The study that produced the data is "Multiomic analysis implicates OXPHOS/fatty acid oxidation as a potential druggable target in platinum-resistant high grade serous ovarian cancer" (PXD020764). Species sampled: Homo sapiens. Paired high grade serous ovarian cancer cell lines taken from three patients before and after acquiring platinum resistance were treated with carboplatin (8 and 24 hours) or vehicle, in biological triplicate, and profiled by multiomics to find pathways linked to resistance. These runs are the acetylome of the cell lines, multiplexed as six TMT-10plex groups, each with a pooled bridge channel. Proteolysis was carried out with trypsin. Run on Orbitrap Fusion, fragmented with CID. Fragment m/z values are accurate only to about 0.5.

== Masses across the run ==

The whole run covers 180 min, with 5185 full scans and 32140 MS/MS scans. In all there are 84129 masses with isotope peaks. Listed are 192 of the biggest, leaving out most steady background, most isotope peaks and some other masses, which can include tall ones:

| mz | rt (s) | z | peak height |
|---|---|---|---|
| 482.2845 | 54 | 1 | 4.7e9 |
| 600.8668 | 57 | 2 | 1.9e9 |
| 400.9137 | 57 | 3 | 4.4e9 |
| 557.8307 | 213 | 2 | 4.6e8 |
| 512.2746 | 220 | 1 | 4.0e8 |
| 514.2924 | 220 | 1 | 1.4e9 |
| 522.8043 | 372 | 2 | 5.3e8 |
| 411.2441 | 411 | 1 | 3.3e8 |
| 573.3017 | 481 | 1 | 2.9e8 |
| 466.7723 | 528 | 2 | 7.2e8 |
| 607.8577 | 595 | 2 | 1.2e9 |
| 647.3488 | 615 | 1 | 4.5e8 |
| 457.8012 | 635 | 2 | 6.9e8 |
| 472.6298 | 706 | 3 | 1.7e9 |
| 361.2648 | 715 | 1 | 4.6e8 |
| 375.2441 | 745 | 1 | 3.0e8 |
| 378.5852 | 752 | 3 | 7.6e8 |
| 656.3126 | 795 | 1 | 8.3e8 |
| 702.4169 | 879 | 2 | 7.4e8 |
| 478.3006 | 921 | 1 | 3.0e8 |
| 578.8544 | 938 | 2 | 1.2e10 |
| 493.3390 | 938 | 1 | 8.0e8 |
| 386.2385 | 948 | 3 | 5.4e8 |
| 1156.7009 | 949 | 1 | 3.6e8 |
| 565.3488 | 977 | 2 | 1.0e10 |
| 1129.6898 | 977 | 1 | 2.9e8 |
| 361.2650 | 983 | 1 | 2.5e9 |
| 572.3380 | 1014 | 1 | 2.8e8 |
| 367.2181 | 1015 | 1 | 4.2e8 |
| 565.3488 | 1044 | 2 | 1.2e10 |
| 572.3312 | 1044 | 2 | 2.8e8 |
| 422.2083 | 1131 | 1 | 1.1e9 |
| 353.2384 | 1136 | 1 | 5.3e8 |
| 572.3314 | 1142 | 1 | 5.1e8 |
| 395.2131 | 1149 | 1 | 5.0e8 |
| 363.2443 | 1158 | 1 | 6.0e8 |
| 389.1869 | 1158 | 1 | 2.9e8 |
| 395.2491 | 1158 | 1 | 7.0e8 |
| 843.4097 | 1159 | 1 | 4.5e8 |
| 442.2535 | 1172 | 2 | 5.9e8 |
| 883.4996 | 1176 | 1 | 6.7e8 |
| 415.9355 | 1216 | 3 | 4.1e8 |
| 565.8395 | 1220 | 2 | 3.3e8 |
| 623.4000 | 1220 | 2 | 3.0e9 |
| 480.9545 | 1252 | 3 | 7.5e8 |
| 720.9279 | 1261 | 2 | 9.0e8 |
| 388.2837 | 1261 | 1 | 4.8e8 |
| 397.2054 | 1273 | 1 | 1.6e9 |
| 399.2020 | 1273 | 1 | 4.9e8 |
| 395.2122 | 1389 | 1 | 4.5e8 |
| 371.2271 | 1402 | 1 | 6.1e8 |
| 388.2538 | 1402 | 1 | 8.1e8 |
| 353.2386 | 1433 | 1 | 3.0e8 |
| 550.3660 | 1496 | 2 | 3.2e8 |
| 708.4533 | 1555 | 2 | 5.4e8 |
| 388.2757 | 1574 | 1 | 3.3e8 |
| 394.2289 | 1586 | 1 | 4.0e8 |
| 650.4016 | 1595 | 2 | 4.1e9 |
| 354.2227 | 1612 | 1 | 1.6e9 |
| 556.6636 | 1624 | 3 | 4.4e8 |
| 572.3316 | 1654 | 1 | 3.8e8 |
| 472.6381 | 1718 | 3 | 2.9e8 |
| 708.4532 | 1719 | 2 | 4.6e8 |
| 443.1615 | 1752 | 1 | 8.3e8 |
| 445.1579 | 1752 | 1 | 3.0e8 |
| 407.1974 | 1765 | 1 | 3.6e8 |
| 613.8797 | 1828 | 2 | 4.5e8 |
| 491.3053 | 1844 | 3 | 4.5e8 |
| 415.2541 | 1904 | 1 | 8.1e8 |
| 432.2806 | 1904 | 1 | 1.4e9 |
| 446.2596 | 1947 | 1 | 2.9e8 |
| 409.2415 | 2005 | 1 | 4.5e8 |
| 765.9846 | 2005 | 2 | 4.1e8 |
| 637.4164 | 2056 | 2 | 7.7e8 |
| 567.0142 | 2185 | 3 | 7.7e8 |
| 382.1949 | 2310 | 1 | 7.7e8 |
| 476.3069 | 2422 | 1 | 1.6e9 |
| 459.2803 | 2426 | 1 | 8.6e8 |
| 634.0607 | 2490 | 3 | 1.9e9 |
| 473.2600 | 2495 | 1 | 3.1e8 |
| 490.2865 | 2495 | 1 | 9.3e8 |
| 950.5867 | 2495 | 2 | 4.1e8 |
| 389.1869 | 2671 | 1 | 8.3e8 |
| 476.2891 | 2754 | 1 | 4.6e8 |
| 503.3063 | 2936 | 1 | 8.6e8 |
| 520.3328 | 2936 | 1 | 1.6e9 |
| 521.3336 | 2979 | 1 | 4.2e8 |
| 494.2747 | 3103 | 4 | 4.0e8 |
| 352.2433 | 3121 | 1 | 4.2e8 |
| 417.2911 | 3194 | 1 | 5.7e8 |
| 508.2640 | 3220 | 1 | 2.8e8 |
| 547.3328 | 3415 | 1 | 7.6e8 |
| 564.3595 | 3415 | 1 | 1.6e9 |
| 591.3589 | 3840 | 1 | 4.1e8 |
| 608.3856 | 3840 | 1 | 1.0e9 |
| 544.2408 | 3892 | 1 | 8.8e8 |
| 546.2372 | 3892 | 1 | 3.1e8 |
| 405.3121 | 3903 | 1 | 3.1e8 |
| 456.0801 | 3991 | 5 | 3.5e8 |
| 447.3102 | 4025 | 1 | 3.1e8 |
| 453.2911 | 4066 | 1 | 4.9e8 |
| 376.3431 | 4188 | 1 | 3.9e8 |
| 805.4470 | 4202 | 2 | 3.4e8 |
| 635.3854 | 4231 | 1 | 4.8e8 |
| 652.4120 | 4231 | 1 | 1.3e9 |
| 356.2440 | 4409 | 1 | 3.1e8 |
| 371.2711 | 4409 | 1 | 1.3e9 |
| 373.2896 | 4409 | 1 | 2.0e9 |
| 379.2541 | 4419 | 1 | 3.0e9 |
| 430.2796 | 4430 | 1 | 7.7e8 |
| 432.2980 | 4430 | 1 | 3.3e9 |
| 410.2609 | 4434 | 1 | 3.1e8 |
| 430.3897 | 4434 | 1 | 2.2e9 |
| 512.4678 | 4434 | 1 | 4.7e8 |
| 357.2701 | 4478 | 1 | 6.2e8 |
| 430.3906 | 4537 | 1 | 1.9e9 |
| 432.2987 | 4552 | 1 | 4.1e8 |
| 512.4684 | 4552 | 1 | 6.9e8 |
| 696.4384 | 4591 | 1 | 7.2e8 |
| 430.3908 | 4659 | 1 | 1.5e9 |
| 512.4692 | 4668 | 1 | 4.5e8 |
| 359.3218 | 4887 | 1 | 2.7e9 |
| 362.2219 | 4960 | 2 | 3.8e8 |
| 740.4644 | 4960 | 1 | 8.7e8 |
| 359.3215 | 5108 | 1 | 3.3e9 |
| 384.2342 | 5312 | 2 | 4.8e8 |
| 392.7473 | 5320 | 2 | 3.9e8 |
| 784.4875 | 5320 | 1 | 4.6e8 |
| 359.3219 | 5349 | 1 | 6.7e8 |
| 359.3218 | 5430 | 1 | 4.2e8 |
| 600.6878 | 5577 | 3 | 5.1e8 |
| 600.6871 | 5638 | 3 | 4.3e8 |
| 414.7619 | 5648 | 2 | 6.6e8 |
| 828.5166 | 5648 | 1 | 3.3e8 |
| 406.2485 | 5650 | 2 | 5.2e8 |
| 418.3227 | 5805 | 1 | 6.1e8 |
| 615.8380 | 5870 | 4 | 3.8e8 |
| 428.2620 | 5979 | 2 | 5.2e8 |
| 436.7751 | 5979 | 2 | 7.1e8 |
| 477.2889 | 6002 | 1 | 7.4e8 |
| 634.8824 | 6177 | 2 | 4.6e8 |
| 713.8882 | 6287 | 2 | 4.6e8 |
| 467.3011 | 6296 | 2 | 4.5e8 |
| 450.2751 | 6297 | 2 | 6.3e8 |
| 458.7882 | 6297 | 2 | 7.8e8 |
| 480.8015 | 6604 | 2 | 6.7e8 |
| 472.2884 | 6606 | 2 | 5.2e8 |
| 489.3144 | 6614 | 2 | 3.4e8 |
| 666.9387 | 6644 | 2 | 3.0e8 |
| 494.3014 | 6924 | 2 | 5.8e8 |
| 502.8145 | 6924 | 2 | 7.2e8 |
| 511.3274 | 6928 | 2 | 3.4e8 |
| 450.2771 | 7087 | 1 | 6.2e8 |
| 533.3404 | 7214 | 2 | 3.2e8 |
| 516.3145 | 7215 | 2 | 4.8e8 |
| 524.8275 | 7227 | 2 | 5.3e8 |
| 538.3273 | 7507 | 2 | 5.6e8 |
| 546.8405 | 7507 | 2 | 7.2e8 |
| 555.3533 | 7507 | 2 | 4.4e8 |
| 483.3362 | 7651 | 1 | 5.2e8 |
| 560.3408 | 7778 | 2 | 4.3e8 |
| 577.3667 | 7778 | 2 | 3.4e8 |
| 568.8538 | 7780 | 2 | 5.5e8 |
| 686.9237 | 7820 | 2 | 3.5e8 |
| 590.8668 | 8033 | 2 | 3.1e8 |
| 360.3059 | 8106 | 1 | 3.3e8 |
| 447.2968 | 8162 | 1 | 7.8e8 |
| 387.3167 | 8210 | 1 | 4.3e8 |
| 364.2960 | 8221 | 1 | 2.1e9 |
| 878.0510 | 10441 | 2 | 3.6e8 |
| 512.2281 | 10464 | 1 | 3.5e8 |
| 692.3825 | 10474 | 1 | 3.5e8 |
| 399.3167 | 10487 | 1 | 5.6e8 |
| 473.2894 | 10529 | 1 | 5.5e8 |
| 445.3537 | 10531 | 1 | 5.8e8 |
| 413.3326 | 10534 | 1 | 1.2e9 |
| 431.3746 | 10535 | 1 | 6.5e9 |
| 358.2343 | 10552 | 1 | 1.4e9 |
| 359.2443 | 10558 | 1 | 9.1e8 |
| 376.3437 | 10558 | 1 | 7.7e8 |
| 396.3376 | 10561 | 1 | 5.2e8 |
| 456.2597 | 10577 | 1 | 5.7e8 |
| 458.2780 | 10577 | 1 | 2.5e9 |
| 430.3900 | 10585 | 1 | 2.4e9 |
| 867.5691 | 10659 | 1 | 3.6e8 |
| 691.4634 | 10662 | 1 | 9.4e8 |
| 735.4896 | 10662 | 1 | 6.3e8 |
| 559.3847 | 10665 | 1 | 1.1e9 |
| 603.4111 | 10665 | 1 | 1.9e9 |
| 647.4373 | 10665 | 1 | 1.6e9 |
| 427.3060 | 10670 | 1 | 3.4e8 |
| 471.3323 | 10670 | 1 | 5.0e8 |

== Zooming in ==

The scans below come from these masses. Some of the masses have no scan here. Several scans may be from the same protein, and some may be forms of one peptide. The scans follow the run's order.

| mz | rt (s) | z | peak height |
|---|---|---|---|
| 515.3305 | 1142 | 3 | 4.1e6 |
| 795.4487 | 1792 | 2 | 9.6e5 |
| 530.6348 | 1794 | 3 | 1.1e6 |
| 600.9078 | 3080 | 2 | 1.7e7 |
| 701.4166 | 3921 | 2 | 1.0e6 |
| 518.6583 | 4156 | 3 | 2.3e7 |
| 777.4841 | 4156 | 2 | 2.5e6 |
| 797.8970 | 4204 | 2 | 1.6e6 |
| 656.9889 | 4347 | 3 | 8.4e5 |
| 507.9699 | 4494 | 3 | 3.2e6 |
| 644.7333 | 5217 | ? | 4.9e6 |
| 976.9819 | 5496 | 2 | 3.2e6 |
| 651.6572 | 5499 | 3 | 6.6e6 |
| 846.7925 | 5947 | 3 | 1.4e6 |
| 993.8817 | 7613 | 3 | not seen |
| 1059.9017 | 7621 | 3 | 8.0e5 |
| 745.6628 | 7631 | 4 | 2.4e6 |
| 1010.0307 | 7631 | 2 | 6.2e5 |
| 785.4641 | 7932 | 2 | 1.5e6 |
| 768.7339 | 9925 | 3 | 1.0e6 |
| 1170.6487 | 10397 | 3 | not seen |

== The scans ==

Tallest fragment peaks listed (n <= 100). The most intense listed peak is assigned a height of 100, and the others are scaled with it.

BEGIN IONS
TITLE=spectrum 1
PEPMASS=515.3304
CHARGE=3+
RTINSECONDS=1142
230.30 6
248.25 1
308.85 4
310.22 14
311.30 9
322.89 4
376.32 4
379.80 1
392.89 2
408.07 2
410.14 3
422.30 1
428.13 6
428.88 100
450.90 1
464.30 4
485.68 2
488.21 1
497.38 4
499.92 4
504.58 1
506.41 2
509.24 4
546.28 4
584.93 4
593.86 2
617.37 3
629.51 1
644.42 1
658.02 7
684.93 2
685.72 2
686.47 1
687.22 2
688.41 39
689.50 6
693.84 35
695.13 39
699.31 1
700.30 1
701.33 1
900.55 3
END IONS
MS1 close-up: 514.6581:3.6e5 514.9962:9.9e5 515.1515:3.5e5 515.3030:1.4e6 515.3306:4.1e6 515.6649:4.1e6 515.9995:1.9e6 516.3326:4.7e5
ID: [+229.1629]-GK[+229.1629]PDAAK[+42.0106]K[+229.1629]
Assignment confidence: very strong
Fragment ions: b(4)^2 (428.88), y(4) (688.41), y(4)+i (689.50), b(6)^2 (499.92), y(2) (546.28), b(7)^2 (584.93), b(5)^2 (464.30), y(1) (376.32), b(2)^2 (322.89), y(3) (617.37), y(6) (900.55), b(2) (644.42)

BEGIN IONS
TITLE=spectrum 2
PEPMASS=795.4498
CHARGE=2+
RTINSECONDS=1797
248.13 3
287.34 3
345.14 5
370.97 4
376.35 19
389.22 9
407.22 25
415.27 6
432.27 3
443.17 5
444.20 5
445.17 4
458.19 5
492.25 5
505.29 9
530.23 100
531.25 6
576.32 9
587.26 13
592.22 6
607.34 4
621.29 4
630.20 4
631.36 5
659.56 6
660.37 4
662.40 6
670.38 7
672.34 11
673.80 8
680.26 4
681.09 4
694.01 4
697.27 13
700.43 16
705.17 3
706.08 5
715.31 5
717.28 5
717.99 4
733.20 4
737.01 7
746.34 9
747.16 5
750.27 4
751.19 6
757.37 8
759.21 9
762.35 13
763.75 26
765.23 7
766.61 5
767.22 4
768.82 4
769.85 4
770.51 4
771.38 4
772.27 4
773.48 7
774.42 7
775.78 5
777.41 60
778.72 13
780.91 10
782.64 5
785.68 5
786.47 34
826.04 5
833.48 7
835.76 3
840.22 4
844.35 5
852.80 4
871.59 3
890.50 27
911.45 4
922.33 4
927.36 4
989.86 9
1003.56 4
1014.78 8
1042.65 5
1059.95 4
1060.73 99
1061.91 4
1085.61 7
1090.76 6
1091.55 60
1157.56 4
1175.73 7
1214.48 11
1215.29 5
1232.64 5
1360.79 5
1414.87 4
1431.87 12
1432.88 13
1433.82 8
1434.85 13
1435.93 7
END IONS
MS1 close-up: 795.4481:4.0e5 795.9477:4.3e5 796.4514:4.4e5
ID: [+229.1629]-GQDGIGSK[+42.0106]AEK[+229.1629]
Assignment confidence: very strong
Fragment ions: b(3) (530.23), y(8) (1060.73), p-18^2 (786.47), y(6) (890.50), y(1) (376.35), b(5) (700.43), b(4) (587.26), b(10) (1214.48), a(5) (672.34), y(2) (505.29), y(3) (576.32), y(4) (746.34), b(6) (757.37), y(5) (833.48), b(9) (1085.61), b(2) (415.27), b(3)+i (531.25), b(7) (844.35), b(10)+i (1215.29), y(8)-18 (1042.65), y(4)+i (747.16), y(7) (1003.56), y(8)+i (1061.91), y(9)-18 (1157.56)

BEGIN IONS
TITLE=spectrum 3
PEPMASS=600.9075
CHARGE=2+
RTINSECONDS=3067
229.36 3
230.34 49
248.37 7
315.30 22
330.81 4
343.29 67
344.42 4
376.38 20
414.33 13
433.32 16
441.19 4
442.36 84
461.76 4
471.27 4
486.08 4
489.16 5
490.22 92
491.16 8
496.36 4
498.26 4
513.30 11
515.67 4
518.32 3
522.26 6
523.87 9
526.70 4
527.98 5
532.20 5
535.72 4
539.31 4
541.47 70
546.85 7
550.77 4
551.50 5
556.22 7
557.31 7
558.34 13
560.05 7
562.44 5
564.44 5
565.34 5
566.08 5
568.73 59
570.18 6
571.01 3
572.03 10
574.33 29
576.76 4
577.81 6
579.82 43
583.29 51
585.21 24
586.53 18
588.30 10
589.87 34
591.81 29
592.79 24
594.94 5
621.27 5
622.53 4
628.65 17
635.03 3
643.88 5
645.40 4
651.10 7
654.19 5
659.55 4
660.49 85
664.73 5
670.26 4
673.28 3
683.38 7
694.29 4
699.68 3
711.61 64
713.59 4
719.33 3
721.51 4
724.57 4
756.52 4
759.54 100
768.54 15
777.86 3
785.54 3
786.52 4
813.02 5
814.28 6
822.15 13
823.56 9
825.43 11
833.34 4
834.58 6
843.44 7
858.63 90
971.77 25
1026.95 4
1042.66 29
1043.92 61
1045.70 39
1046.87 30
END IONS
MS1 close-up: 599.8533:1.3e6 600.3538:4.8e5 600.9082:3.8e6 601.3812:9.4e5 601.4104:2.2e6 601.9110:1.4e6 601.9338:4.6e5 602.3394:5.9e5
ID: [+229.1629]-LVVK[+42.0106]GGK[+229.1629]
Assignment confidence: very strong
Fragment ions: y(5) (759.54), y(3) (490.22), y(6) (858.63), y(4) (660.49), b(2) (442.36), b(3) (541.47), b(1) (343.29), b(4) (711.61), p-18^2 (591.81), a(1) (315.30), y(1) (376.38), y(2) (433.32), b(5) (768.54), a(2) (414.33), y(3)+i (491.16)

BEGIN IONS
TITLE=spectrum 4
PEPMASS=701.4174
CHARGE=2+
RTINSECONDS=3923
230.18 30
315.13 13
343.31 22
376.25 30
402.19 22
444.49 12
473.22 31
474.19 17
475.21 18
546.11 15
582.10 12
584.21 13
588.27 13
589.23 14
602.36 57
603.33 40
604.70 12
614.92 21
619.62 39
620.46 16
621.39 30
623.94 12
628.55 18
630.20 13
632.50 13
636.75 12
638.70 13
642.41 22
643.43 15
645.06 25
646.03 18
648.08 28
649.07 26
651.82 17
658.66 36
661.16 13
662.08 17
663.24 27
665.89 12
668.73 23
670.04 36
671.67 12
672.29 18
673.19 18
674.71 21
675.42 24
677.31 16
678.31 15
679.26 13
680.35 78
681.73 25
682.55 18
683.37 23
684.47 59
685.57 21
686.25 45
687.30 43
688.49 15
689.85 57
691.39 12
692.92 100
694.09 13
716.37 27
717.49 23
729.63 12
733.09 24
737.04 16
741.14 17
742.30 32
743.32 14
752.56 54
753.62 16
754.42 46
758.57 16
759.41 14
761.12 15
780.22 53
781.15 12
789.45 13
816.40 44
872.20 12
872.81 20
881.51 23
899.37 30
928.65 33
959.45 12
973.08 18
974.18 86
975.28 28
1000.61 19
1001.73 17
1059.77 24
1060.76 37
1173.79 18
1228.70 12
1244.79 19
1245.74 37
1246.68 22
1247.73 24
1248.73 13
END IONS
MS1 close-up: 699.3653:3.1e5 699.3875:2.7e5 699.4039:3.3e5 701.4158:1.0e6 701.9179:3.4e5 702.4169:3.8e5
ID: [+229.1629]-LTSGK[+42.0106]LENLR
Assignment confidence: strong
Fragment ions: y(9) (1059.77), b(1) (343.31), y(3) (402.19), b(7) (1000.61), b(5) (758.57), b(4) (588.27), a(1) (315.13), b(2) (444.49)

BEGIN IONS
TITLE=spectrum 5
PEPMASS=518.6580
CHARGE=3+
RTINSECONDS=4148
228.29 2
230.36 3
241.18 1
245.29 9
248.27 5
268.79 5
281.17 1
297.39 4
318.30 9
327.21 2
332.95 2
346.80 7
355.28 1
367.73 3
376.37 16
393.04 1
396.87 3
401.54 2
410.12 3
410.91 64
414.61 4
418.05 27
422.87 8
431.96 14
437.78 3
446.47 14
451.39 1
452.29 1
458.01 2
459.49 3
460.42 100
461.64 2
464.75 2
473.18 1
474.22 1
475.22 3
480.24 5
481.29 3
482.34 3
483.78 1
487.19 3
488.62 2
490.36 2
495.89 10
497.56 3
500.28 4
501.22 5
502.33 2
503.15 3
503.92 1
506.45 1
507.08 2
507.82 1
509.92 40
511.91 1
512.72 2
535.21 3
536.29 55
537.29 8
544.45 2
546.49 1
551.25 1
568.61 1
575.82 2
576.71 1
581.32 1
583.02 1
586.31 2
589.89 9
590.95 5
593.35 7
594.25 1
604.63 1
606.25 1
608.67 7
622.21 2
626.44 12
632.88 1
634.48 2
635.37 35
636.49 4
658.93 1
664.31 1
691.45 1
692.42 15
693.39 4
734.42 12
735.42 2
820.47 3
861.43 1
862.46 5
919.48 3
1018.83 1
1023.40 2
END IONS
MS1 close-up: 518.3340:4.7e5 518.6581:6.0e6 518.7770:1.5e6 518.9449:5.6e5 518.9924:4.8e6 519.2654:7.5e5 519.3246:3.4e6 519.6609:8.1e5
ID: [+229.1629]-LHIVQVVC[+57.0215]K[+229.1629]
Assignment confidence: very strong
Fragment ions: b(6)^2 (460.42), b(5)^2 (410.91), y(2) (536.29), b(7)^2 (509.92), y(3) (635.37), y(1) (376.37), b(4) (692.42), y(5)^2 (431.96), y(4) (734.42), y(3)^2 (318.30), b(8)^2 (589.89), y(2)+i (537.29), b(3) (593.35), b(4)^2 (346.80), b(2) (480.24), y(5) (862.46), y(3)+i (636.49), b(4)+i (693.39), b(5) (820.47), b(6) (919.48), y(4)^2 (367.73), y(4)+i (735.42), b(3)+i (594.25)

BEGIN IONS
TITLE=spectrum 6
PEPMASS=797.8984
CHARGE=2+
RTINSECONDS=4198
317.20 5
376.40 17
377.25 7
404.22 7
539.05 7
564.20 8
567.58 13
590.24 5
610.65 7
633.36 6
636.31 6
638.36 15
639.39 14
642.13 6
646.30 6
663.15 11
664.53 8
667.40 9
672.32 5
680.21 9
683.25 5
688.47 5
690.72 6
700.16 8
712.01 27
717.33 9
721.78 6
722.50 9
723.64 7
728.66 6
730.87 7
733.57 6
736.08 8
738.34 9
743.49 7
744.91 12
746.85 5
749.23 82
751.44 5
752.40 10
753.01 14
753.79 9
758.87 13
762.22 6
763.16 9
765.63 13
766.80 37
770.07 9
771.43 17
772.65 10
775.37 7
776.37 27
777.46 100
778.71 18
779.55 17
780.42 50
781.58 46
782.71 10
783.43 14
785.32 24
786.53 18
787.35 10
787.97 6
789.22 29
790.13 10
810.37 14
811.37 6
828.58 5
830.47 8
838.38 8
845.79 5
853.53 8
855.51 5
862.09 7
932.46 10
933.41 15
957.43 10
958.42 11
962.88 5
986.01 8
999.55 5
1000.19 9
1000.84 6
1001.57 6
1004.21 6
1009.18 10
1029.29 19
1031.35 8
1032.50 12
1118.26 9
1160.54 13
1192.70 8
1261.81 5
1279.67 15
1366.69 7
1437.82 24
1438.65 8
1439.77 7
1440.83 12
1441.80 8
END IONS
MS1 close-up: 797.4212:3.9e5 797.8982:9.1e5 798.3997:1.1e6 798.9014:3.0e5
ID: [+229.1629]-SSYAFFVQTC[+57.0215]R
Assignment confidence: moderate
Fragment ions: b(5) (785.32), a(2) (376.40), b(4) (638.36), y(6) (810.37), y(5) (663.15), y(7) (957.43), b(6) (932.46), b(7) (1031.35), y(4) (564.20), b(2) (404.22), y(6)+i (811.37), y(5)-17 (646.30)

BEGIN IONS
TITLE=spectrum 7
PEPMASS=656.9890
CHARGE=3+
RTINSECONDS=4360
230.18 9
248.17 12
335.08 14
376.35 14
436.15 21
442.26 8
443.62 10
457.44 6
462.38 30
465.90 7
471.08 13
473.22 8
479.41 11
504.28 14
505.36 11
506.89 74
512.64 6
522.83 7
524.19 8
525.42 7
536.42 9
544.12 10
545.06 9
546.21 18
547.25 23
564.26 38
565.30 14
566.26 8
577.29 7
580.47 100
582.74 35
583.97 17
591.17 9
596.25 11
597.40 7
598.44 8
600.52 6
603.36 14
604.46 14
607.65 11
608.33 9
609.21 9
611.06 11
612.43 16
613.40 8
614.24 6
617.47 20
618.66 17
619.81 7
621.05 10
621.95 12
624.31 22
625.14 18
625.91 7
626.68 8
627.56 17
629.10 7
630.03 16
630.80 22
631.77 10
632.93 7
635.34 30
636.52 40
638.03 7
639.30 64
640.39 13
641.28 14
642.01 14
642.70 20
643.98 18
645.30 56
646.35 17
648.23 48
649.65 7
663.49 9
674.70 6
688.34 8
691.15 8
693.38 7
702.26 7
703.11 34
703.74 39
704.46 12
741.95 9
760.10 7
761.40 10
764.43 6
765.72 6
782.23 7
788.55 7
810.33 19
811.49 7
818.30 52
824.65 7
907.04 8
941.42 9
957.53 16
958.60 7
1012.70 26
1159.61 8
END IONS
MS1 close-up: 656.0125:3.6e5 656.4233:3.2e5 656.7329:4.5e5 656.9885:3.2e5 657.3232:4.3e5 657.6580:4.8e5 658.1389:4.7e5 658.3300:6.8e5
ID: [+229.1629]-GK[+42.0106]M[+15.9949]SSYAFFVQTC[+57.0215]R
Assignment confidence: very strong
Fragment ions: b(8)^2 (580.47), b(7)^2 (506.89), b(12)^2 (818.30), b(10)^2 (703.74), y(4) (564.26), y(4)-17 (547.25), y(3) (436.15), y(6) (810.33), y(4)-18 (546.21), y(7) (957.53), b(3) (604.46), y(2) (335.08), y(4)+i (565.30), y(7)^2 (479.41), y(9)^2 (596.25), b(5)-17 (761.40), b(6) (941.42), b(8) (1159.61), b(4) (691.15), y(6)+i (811.49), y(7)+i (958.60), b(2) (457.44)

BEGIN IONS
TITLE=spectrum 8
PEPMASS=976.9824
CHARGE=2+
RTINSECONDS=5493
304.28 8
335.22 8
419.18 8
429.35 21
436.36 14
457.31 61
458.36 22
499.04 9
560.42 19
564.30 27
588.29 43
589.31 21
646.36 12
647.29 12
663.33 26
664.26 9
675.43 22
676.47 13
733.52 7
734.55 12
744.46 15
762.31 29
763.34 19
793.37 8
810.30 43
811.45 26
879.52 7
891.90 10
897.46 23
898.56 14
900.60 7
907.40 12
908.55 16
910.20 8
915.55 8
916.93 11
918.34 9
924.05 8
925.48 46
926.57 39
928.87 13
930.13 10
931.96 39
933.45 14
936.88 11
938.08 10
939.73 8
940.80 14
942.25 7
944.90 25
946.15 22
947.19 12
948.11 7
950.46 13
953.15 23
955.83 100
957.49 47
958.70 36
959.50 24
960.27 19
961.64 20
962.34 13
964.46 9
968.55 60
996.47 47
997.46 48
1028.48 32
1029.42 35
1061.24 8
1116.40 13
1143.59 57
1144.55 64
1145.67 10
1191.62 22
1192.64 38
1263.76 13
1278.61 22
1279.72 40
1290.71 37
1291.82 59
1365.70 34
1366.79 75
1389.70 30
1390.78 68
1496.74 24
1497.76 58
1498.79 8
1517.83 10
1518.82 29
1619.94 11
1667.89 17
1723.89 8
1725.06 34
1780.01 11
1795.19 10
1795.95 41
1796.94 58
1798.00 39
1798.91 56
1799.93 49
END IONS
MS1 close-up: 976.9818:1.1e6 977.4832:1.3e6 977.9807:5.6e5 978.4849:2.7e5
Compared with scan 7, the neutral mass is about 15.99 Da lighter. Shared peaks include scan 7's b(2), y(2), y(4), y(6) and y(7). Shifted by that mass: that scan's b(3) to 588.29, b(4) to 675.43, b(6) to 925.48, b(8) to 1143.59.
ID: [+229.1629]-GK[+42.0106]MSSYAFFVQTC[+57.0215]R
Assignment confidence: very strong
Fragment ions: b(2) (457.31), b(8) (1143.59), b(7) (996.47), y(7) (957.49), b(6) (925.48), b(3) (588.29), y(6) (810.30), b(9) (1290.71), y(11) (1365.70), y(8) (1028.48), b(10) (1389.70), b(5) (762.31), y(4) (564.30), y(6)+i (811.45), y(5) (663.33), y(12) (1496.74), a(6) (897.46), b(2)+i (458.36), y(10) (1278.61), y(9) (1191.62), b(4) (675.43), a(2) (429.35), b(3)+i (589.31), a(3) (560.42), b(6)-17 (908.55), b(5)-18 (744.46), b(4)+i (676.47), b(6)-18 (907.40), b(11) (1517.83), y(5)+i (664.26), y(6)-17 (793.37), y(2) (335.22), y(3)-17 (419.18)

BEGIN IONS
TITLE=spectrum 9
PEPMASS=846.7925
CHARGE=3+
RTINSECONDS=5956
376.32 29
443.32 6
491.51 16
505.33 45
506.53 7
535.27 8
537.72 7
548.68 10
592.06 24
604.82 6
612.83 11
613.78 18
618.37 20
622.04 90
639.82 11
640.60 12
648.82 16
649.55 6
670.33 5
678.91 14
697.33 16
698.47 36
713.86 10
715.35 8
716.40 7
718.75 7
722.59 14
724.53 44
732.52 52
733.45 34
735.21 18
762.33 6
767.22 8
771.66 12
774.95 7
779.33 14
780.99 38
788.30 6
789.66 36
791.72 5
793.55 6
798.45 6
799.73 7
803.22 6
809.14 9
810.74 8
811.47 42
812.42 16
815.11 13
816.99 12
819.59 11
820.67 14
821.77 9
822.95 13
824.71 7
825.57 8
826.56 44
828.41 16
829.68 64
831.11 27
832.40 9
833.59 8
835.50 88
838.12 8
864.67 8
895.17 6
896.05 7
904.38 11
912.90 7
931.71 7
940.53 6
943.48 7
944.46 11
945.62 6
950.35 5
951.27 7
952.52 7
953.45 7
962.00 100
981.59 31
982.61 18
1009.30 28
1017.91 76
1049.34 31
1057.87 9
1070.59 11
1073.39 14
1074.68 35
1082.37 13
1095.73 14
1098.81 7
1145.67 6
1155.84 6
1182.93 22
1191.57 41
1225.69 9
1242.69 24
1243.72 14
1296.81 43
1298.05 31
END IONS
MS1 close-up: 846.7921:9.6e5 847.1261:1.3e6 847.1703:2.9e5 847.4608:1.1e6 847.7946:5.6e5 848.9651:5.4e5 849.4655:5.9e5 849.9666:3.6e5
ID: [+229.1629]-FSAYIK[+42.0106]NSNPALNDNLEK[+229.1629]
Assignment confidence: very strong
Fragment ions: y(9)^2 (622.04), b(16)^2 (1017.91), y(4) (732.52), y(2) (505.33), b(9) (1296.81), b(5) (811.47), b(4) (698.47), b(12)^2 (789.66), y(7) (1074.68), b(6) (981.59), y(1) (376.32), y(9) (1242.69), b(8)^2 (592.06), y(3) (618.37), b(6)+i (982.61), b(9)^2 (648.82), b(10)^2 (697.33), b(6)^2 (491.51), b(5)+i (812.42), y(10)^2 (678.91), y(11)^2 (722.59), y(9)+i (1243.72), b(7) (1095.73), y(12)^2 (779.33), b(17)^2 (1082.37), y(9)-17 (1225.69), b(3) (535.27), y(13)^2 (864.67), y(6)-18 (943.48), y(2)+i (506.53), b(5)-18 (793.55), y(8) (1145.67)

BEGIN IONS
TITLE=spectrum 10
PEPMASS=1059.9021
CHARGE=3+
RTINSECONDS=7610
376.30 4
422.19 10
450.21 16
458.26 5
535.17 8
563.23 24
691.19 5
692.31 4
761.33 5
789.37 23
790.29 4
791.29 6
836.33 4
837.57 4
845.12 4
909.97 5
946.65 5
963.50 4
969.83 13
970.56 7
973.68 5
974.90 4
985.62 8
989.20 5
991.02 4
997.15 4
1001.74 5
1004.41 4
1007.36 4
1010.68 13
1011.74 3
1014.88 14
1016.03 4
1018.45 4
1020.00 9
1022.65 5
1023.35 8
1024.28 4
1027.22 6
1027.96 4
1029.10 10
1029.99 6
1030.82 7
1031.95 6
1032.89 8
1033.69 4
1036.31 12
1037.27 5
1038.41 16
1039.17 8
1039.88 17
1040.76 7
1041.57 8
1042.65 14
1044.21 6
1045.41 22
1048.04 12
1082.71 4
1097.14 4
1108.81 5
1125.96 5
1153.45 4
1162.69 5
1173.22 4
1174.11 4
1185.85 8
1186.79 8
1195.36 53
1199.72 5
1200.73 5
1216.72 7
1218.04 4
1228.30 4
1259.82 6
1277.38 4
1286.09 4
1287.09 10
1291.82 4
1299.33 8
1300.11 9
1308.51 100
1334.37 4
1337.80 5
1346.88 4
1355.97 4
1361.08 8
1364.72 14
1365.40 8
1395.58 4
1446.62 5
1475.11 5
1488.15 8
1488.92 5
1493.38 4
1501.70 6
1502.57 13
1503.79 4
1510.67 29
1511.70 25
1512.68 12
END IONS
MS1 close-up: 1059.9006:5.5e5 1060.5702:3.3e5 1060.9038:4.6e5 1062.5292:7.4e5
ID: [+229.1629]-GYLPEPVTVTWNSGTLTNGVRTFPSVR
Assignment confidence: strong
Fragment ions: y(24)^2 (1308.51), y(22)^2 (1195.36), b(3) (563.23), b(5) (789.37), b(2) (450.21), y(25)^2 (1364.72), b(26)^2 (1502.57), a(2) (422.19), b(22)^2 (1287.09), b(17)^2 (1023.35), y(24)-18^2 (1299.33), b(23)^2 (1361.08), b(7) (985.62), y(23)^2 (1259.82), y(17)^2 (946.65), y(4) (458.26), b(5)+i (790.29), y(9) (1018.45), y(18)^2 (997.15), y(20)^2 (1097.14)

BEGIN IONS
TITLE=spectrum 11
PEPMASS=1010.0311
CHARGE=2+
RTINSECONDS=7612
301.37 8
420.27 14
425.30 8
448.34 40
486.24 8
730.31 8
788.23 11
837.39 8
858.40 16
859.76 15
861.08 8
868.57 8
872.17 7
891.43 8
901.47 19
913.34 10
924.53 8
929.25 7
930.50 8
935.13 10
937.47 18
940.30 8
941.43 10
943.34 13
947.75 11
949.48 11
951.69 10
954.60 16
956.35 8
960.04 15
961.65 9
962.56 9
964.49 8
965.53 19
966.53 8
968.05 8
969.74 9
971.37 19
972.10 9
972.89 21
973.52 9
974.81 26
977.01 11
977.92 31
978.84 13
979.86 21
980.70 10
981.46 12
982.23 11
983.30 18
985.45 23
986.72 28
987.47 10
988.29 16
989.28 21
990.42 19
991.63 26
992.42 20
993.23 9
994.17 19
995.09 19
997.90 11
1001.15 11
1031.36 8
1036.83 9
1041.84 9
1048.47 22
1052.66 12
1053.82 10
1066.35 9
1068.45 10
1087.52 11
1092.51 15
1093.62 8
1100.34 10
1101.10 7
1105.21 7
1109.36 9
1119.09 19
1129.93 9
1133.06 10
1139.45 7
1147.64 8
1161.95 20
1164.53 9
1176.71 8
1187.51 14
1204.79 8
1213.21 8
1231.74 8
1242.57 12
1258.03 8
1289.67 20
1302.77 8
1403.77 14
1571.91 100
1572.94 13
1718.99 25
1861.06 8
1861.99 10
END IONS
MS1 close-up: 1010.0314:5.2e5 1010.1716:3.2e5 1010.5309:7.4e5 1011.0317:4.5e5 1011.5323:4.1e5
ID: [+229.1629]-AFPANGALFLAYEYSR
Assignment confidence: very strong
Fragment ions: y(14) (1571.91), b(2) (448.34), y(15) (1718.99), y(8) (1048.47), y(11) (1289.67), y(7) (901.47), b(7) (858.40), b(8)-17 (954.60), y(12) (1403.77), a(2) (420.27), y(14)+i (1572.94), y(6) (788.23), p-18^2 (1001.15), b(1) (301.37), b(5) (730.31), b(11) (1302.77), b(10) (1231.74), y(3) (425.30), y(8)-17 (1031.36)

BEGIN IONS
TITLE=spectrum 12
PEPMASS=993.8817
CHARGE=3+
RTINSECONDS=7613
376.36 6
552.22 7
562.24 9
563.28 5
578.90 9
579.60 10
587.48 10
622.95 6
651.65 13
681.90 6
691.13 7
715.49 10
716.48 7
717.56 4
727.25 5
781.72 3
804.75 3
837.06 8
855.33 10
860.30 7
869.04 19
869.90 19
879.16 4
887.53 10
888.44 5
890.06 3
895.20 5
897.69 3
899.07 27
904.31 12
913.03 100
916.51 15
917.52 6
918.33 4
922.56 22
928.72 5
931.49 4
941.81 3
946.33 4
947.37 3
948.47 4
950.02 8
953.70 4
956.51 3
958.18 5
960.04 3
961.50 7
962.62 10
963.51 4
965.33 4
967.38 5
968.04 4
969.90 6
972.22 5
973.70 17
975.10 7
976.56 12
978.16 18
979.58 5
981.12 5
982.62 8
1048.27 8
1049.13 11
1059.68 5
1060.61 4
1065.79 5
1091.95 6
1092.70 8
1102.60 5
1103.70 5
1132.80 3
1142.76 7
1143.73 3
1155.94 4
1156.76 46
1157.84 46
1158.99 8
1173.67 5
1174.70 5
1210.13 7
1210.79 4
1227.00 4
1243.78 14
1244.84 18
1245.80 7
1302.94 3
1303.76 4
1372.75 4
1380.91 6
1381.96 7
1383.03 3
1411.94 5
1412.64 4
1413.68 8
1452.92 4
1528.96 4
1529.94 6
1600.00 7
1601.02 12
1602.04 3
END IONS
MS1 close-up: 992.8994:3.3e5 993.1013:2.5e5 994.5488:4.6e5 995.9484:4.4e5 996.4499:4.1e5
ID: [+229.1629]-AGQMVTVWAAGAGVAHSPPSTLVWK[+229.1629]
Assignment confidence: very strong
Fragment ions: y(8) (1156.76), b(10) (1244.84), b(7) (916.51), y(9) (1243.78), b(11)^2 (651.65), y(16)^2 (904.31), y(6) (962.62), y(15)^3 (579.60), b(13)^2 (715.49), b(9)^2 (587.48), y(8)^2 (578.90), b(10)+i (1245.80), b(15) (1600.00), y(1) (376.36), b(7)+i (917.52), y(10) (1380.91), b(8) (1102.60), y(7) (1059.68), b(9) (1173.67), y(6)+i (963.51), b(12) (1372.75), y(7)+i (1060.61), b(14) (1528.96), y(20)^2 (1132.80)

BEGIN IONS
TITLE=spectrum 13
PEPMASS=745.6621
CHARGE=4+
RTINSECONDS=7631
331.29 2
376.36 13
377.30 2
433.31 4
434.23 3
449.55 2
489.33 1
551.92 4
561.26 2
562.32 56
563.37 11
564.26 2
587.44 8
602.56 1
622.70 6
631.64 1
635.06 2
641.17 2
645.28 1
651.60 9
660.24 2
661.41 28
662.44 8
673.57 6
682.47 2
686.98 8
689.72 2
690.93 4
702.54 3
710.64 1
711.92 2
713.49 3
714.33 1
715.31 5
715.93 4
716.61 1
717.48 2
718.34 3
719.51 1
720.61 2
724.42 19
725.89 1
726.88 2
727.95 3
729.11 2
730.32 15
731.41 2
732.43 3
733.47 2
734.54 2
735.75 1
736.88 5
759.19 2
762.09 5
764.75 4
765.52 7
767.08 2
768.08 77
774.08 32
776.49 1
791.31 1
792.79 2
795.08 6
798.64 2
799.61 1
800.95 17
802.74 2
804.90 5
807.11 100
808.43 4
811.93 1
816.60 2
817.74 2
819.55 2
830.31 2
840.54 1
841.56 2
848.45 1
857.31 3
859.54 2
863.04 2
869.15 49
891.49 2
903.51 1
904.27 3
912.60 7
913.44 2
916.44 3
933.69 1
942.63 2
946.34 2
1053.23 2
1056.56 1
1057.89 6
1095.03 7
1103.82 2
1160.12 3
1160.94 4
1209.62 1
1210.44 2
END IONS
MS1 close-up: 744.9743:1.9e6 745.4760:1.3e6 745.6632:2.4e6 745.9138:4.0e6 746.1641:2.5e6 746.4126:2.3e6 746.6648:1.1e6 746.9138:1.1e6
Same neutral mass as scan 12, at another charge and at about the same time. The peaks in common include scan 12's b(7), b(9)^2, b(11)^2 and y(1).
ID: [+229.1629]-AGQMVTVWAAGAGVAHSPPSTLVWK[+229.1629]
Assignment confidence: very strong
Fragment ions: y(2) (562.32), b(16)^2 (869.15), y(3) (661.41), y(1) (376.36), y(2)+i (563.37), b(11)^2 (651.60), b(12)^2 (686.98), b(9)^2 (587.44), y(3)+i (662.44), b(17)^2 (912.60), b(7) (916.44), b(22)^2 (1160.12), y(1)+i (377.30)

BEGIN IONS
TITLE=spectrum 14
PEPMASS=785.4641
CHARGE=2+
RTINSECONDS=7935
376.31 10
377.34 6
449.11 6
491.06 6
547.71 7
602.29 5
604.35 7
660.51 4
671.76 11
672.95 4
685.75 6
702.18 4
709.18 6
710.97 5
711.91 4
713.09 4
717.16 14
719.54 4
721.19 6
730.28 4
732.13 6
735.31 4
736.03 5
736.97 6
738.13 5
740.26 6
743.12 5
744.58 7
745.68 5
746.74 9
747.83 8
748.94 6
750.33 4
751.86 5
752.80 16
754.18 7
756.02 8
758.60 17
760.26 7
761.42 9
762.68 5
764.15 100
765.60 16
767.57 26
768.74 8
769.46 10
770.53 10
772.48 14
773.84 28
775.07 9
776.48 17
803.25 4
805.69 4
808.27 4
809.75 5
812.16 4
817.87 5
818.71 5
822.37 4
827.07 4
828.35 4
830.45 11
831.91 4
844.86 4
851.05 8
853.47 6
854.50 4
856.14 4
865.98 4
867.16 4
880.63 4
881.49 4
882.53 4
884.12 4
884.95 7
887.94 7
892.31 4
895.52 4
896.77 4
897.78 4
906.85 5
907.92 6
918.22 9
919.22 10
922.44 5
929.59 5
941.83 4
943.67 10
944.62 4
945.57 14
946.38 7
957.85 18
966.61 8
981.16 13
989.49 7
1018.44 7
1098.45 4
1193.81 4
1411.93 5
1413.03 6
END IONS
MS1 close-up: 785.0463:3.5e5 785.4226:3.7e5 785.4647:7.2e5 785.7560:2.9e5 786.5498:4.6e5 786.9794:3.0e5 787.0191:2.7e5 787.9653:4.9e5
ID: [+229.1629]-FNILILYSTTR
Assignment confidence: strong
Fragment ions: p-18^2 (776.48), b(5) (830.45), b(6) (943.67), y(8) (966.61), b(3) (604.35), y(7) (853.47), y(7)+i (854.50), b(6)+i (944.62)

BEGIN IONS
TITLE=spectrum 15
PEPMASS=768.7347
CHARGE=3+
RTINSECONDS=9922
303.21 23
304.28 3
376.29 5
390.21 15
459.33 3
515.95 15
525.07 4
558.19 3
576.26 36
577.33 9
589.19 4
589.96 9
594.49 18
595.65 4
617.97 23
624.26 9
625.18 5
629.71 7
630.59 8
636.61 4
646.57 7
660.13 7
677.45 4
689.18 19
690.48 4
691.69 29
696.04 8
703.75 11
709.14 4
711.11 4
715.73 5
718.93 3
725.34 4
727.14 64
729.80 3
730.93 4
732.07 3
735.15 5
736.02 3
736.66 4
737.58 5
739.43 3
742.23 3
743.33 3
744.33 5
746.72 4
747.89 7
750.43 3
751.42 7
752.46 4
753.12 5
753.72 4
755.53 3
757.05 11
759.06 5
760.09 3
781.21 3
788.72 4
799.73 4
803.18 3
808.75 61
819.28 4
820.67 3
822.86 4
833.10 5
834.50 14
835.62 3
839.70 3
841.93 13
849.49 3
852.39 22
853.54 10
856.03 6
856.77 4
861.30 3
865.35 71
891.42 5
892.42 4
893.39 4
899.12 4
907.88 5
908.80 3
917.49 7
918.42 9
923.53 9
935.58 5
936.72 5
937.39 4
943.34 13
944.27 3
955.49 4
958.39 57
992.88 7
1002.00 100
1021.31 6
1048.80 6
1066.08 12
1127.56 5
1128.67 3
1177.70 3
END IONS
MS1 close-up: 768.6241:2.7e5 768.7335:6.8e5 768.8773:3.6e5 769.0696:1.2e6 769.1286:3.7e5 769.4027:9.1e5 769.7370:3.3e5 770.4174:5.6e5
ID: [+229.1629]-SSGYPLTIEGFAYLWSGAR
Assignment confidence: very strong
Fragment ions: b(16)^2 (1002.00), b(14)^2 (865.35), b(12)^2 (727.14), b(13)^2 (808.75), b(15)^2 (958.39), y(5) (576.26), b(11)^2 (691.69), y(3) (303.21), b(10)^2 (617.97), y(7) (852.39), y(4) (390.21), b(6) (834.50), y(7)+i (853.54), b(4) (624.26), y(8) (923.53), b(7)-17 (918.42), y(5)+i (577.33), b(7)-18 (917.49), b(7) (935.58), y(10) (1127.56), b(9) (1177.70), b(6)+i (835.62), y(10)+i (1128.67)

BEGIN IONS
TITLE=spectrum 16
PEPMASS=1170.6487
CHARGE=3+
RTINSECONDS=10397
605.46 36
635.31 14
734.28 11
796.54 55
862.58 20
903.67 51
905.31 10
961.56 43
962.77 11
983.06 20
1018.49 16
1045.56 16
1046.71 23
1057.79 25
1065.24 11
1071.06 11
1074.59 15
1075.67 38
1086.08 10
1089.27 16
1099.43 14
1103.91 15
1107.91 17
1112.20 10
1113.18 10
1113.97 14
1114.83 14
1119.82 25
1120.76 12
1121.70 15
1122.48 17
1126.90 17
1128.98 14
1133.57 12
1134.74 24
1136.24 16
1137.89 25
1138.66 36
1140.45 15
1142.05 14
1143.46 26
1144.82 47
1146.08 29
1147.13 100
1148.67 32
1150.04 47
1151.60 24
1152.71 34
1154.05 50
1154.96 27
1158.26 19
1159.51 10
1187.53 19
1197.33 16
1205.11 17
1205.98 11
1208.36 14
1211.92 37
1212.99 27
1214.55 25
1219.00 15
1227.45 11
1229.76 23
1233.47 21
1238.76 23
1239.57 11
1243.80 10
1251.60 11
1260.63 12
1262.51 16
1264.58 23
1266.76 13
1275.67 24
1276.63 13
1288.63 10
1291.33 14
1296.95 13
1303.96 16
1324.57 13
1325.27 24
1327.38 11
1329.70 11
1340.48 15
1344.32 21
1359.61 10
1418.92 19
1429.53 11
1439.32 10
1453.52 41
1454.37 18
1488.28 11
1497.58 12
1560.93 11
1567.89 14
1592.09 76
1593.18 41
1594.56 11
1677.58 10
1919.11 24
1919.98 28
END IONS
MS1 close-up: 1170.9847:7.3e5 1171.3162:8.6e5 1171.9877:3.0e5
Against scan 5, this peptide measures about 1955.97 Da heavier. Shared peaks include scan 5's y(3) and y(5). Shifted by that mass, divided by the ion's charge: that scan's b(7)^2 to 1488.28 (b(24)^2 here).
ID: [+229.1629]-FLDGNELTLADC[+57.0215]NLLPK[+42.0106]LHIVQVVC[+57.0215]K[+229.1629]
Assignment confidence: very strong
Fragment ions: y(11) (1592.09), y(11)^2 (796.54), b(14)^2 (903.67), b(18)^2 (1150.04), y(6) (961.56), y(11)+i (1593.18), y(23)^2 (1453.52), y(8) (1211.92), b(3) (605.46), b(15)+i (1919.98), y(8)+i (1212.99), y(7)-17 (1057.79), b(8) (1119.82), b(15) (1919.11), y(15)^2 (1046.71), y(5) (862.58), b(11) (1418.92), b(7) (1018.49), y(7) (1074.59), b(19)^2 (1219.00), y(3) (635.31), b(8)+i (1120.76), b(12)-18 (1560.93), b(24)^2 (1488.28)

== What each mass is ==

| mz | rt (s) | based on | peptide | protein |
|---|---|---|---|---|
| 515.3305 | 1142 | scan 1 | [+229.1629]-GK[+229.1629]PDAAK[+42.0106]K[+229.1629] | HMGB1 |
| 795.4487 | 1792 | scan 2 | [+229.1629]-GQDGIGSK[+42.0106]AEK[+229.1629] | PARP1 |
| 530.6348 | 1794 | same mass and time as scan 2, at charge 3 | [+229.1629]-GQDGIGSK[+42.0106]AEK[+229.1629] | PARP1 |
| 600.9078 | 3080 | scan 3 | [+229.1629]-LVVK[+42.0106]GGK[+229.1629] | RPL22 |
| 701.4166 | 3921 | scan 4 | [+229.1629]-LTSGK[+42.0106]LENLR | DDX52 |
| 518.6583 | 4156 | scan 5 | [+229.1629]-LHIVQVVC[+57.0215]K[+229.1629] | CLIC1 |
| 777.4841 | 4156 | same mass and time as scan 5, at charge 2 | [+229.1629]-LHIVQVVC[+57.0215]K[+229.1629] | CLIC1 |
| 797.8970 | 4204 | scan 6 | [+229.1629]-SSYAFFVQTC[+57.0215]R (uncertain) | HMGB1 (or a close relative), if the peptide is right |
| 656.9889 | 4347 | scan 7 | [+229.1629]-GK[+42.0106]M[+15.9949]SSYAFFVQTC[+57.0215]R | HMGB1 (or a close relative) |
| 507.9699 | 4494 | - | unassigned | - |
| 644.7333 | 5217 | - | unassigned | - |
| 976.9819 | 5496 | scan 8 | [+229.1629]-GK[+42.0106]MSSYAFFVQTC[+57.0215]R | HMGB1 (or a close relative) |
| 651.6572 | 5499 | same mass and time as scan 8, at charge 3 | [+229.1629]-GK[+42.0106]MSSYAFFVQTC[+57.0215]R | HMGB1 (or a close relative) |
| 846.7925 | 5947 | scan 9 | [+229.1629]-FSAYIK[+42.0106]NSNPALNDNLEK[+229.1629] | CLIC1 |
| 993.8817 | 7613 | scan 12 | [+229.1629]-AGQMVTVWAAGAGVAHSPPSTLVWK[+229.1629] | LMNB2 |
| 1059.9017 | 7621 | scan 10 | [+229.1629]-GYLPEPVTVTWNSGTLTNGVRTFPSVR | - |
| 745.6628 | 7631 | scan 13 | [+229.1629]-AGQMVTVWAAGAGVAHSPPSTLVWK[+229.1629] | LMNB2 |
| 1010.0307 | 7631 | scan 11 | [+229.1629]-AFPANGALFLAYEYSR | SLC25A15 |
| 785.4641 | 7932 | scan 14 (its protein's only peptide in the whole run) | [+229.1629]-FNILILYSTTR | FBXO4 (rests on one peptide) |
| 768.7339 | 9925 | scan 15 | [+229.1629]-SSGYPLTIEGFAYLWSGAR | HNRNPUL1 |
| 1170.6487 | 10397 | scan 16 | [+229.1629]-FLDGNELTLADC[+57.0215]NLLPK[+42.0106]LHIVQVVC[+57.0215]K[+229.1629] | CLIC1 |

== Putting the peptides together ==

- Scans 1, 7 and 8: 2 peptides of High mobility group protein B1 (HMGB1, P09429). These scans cover residues 11-24 and 166-173 of its 215 residues. 1 of the peptides could also come from a close relative. Scan 6 may belong here too.
- Scans 5, 9 and 16: 3 peptides of Chloride intracellular channel protein 1 (CLIC1, O00299). These scans cover residues 114-131 and 167-192 of its 241 residues.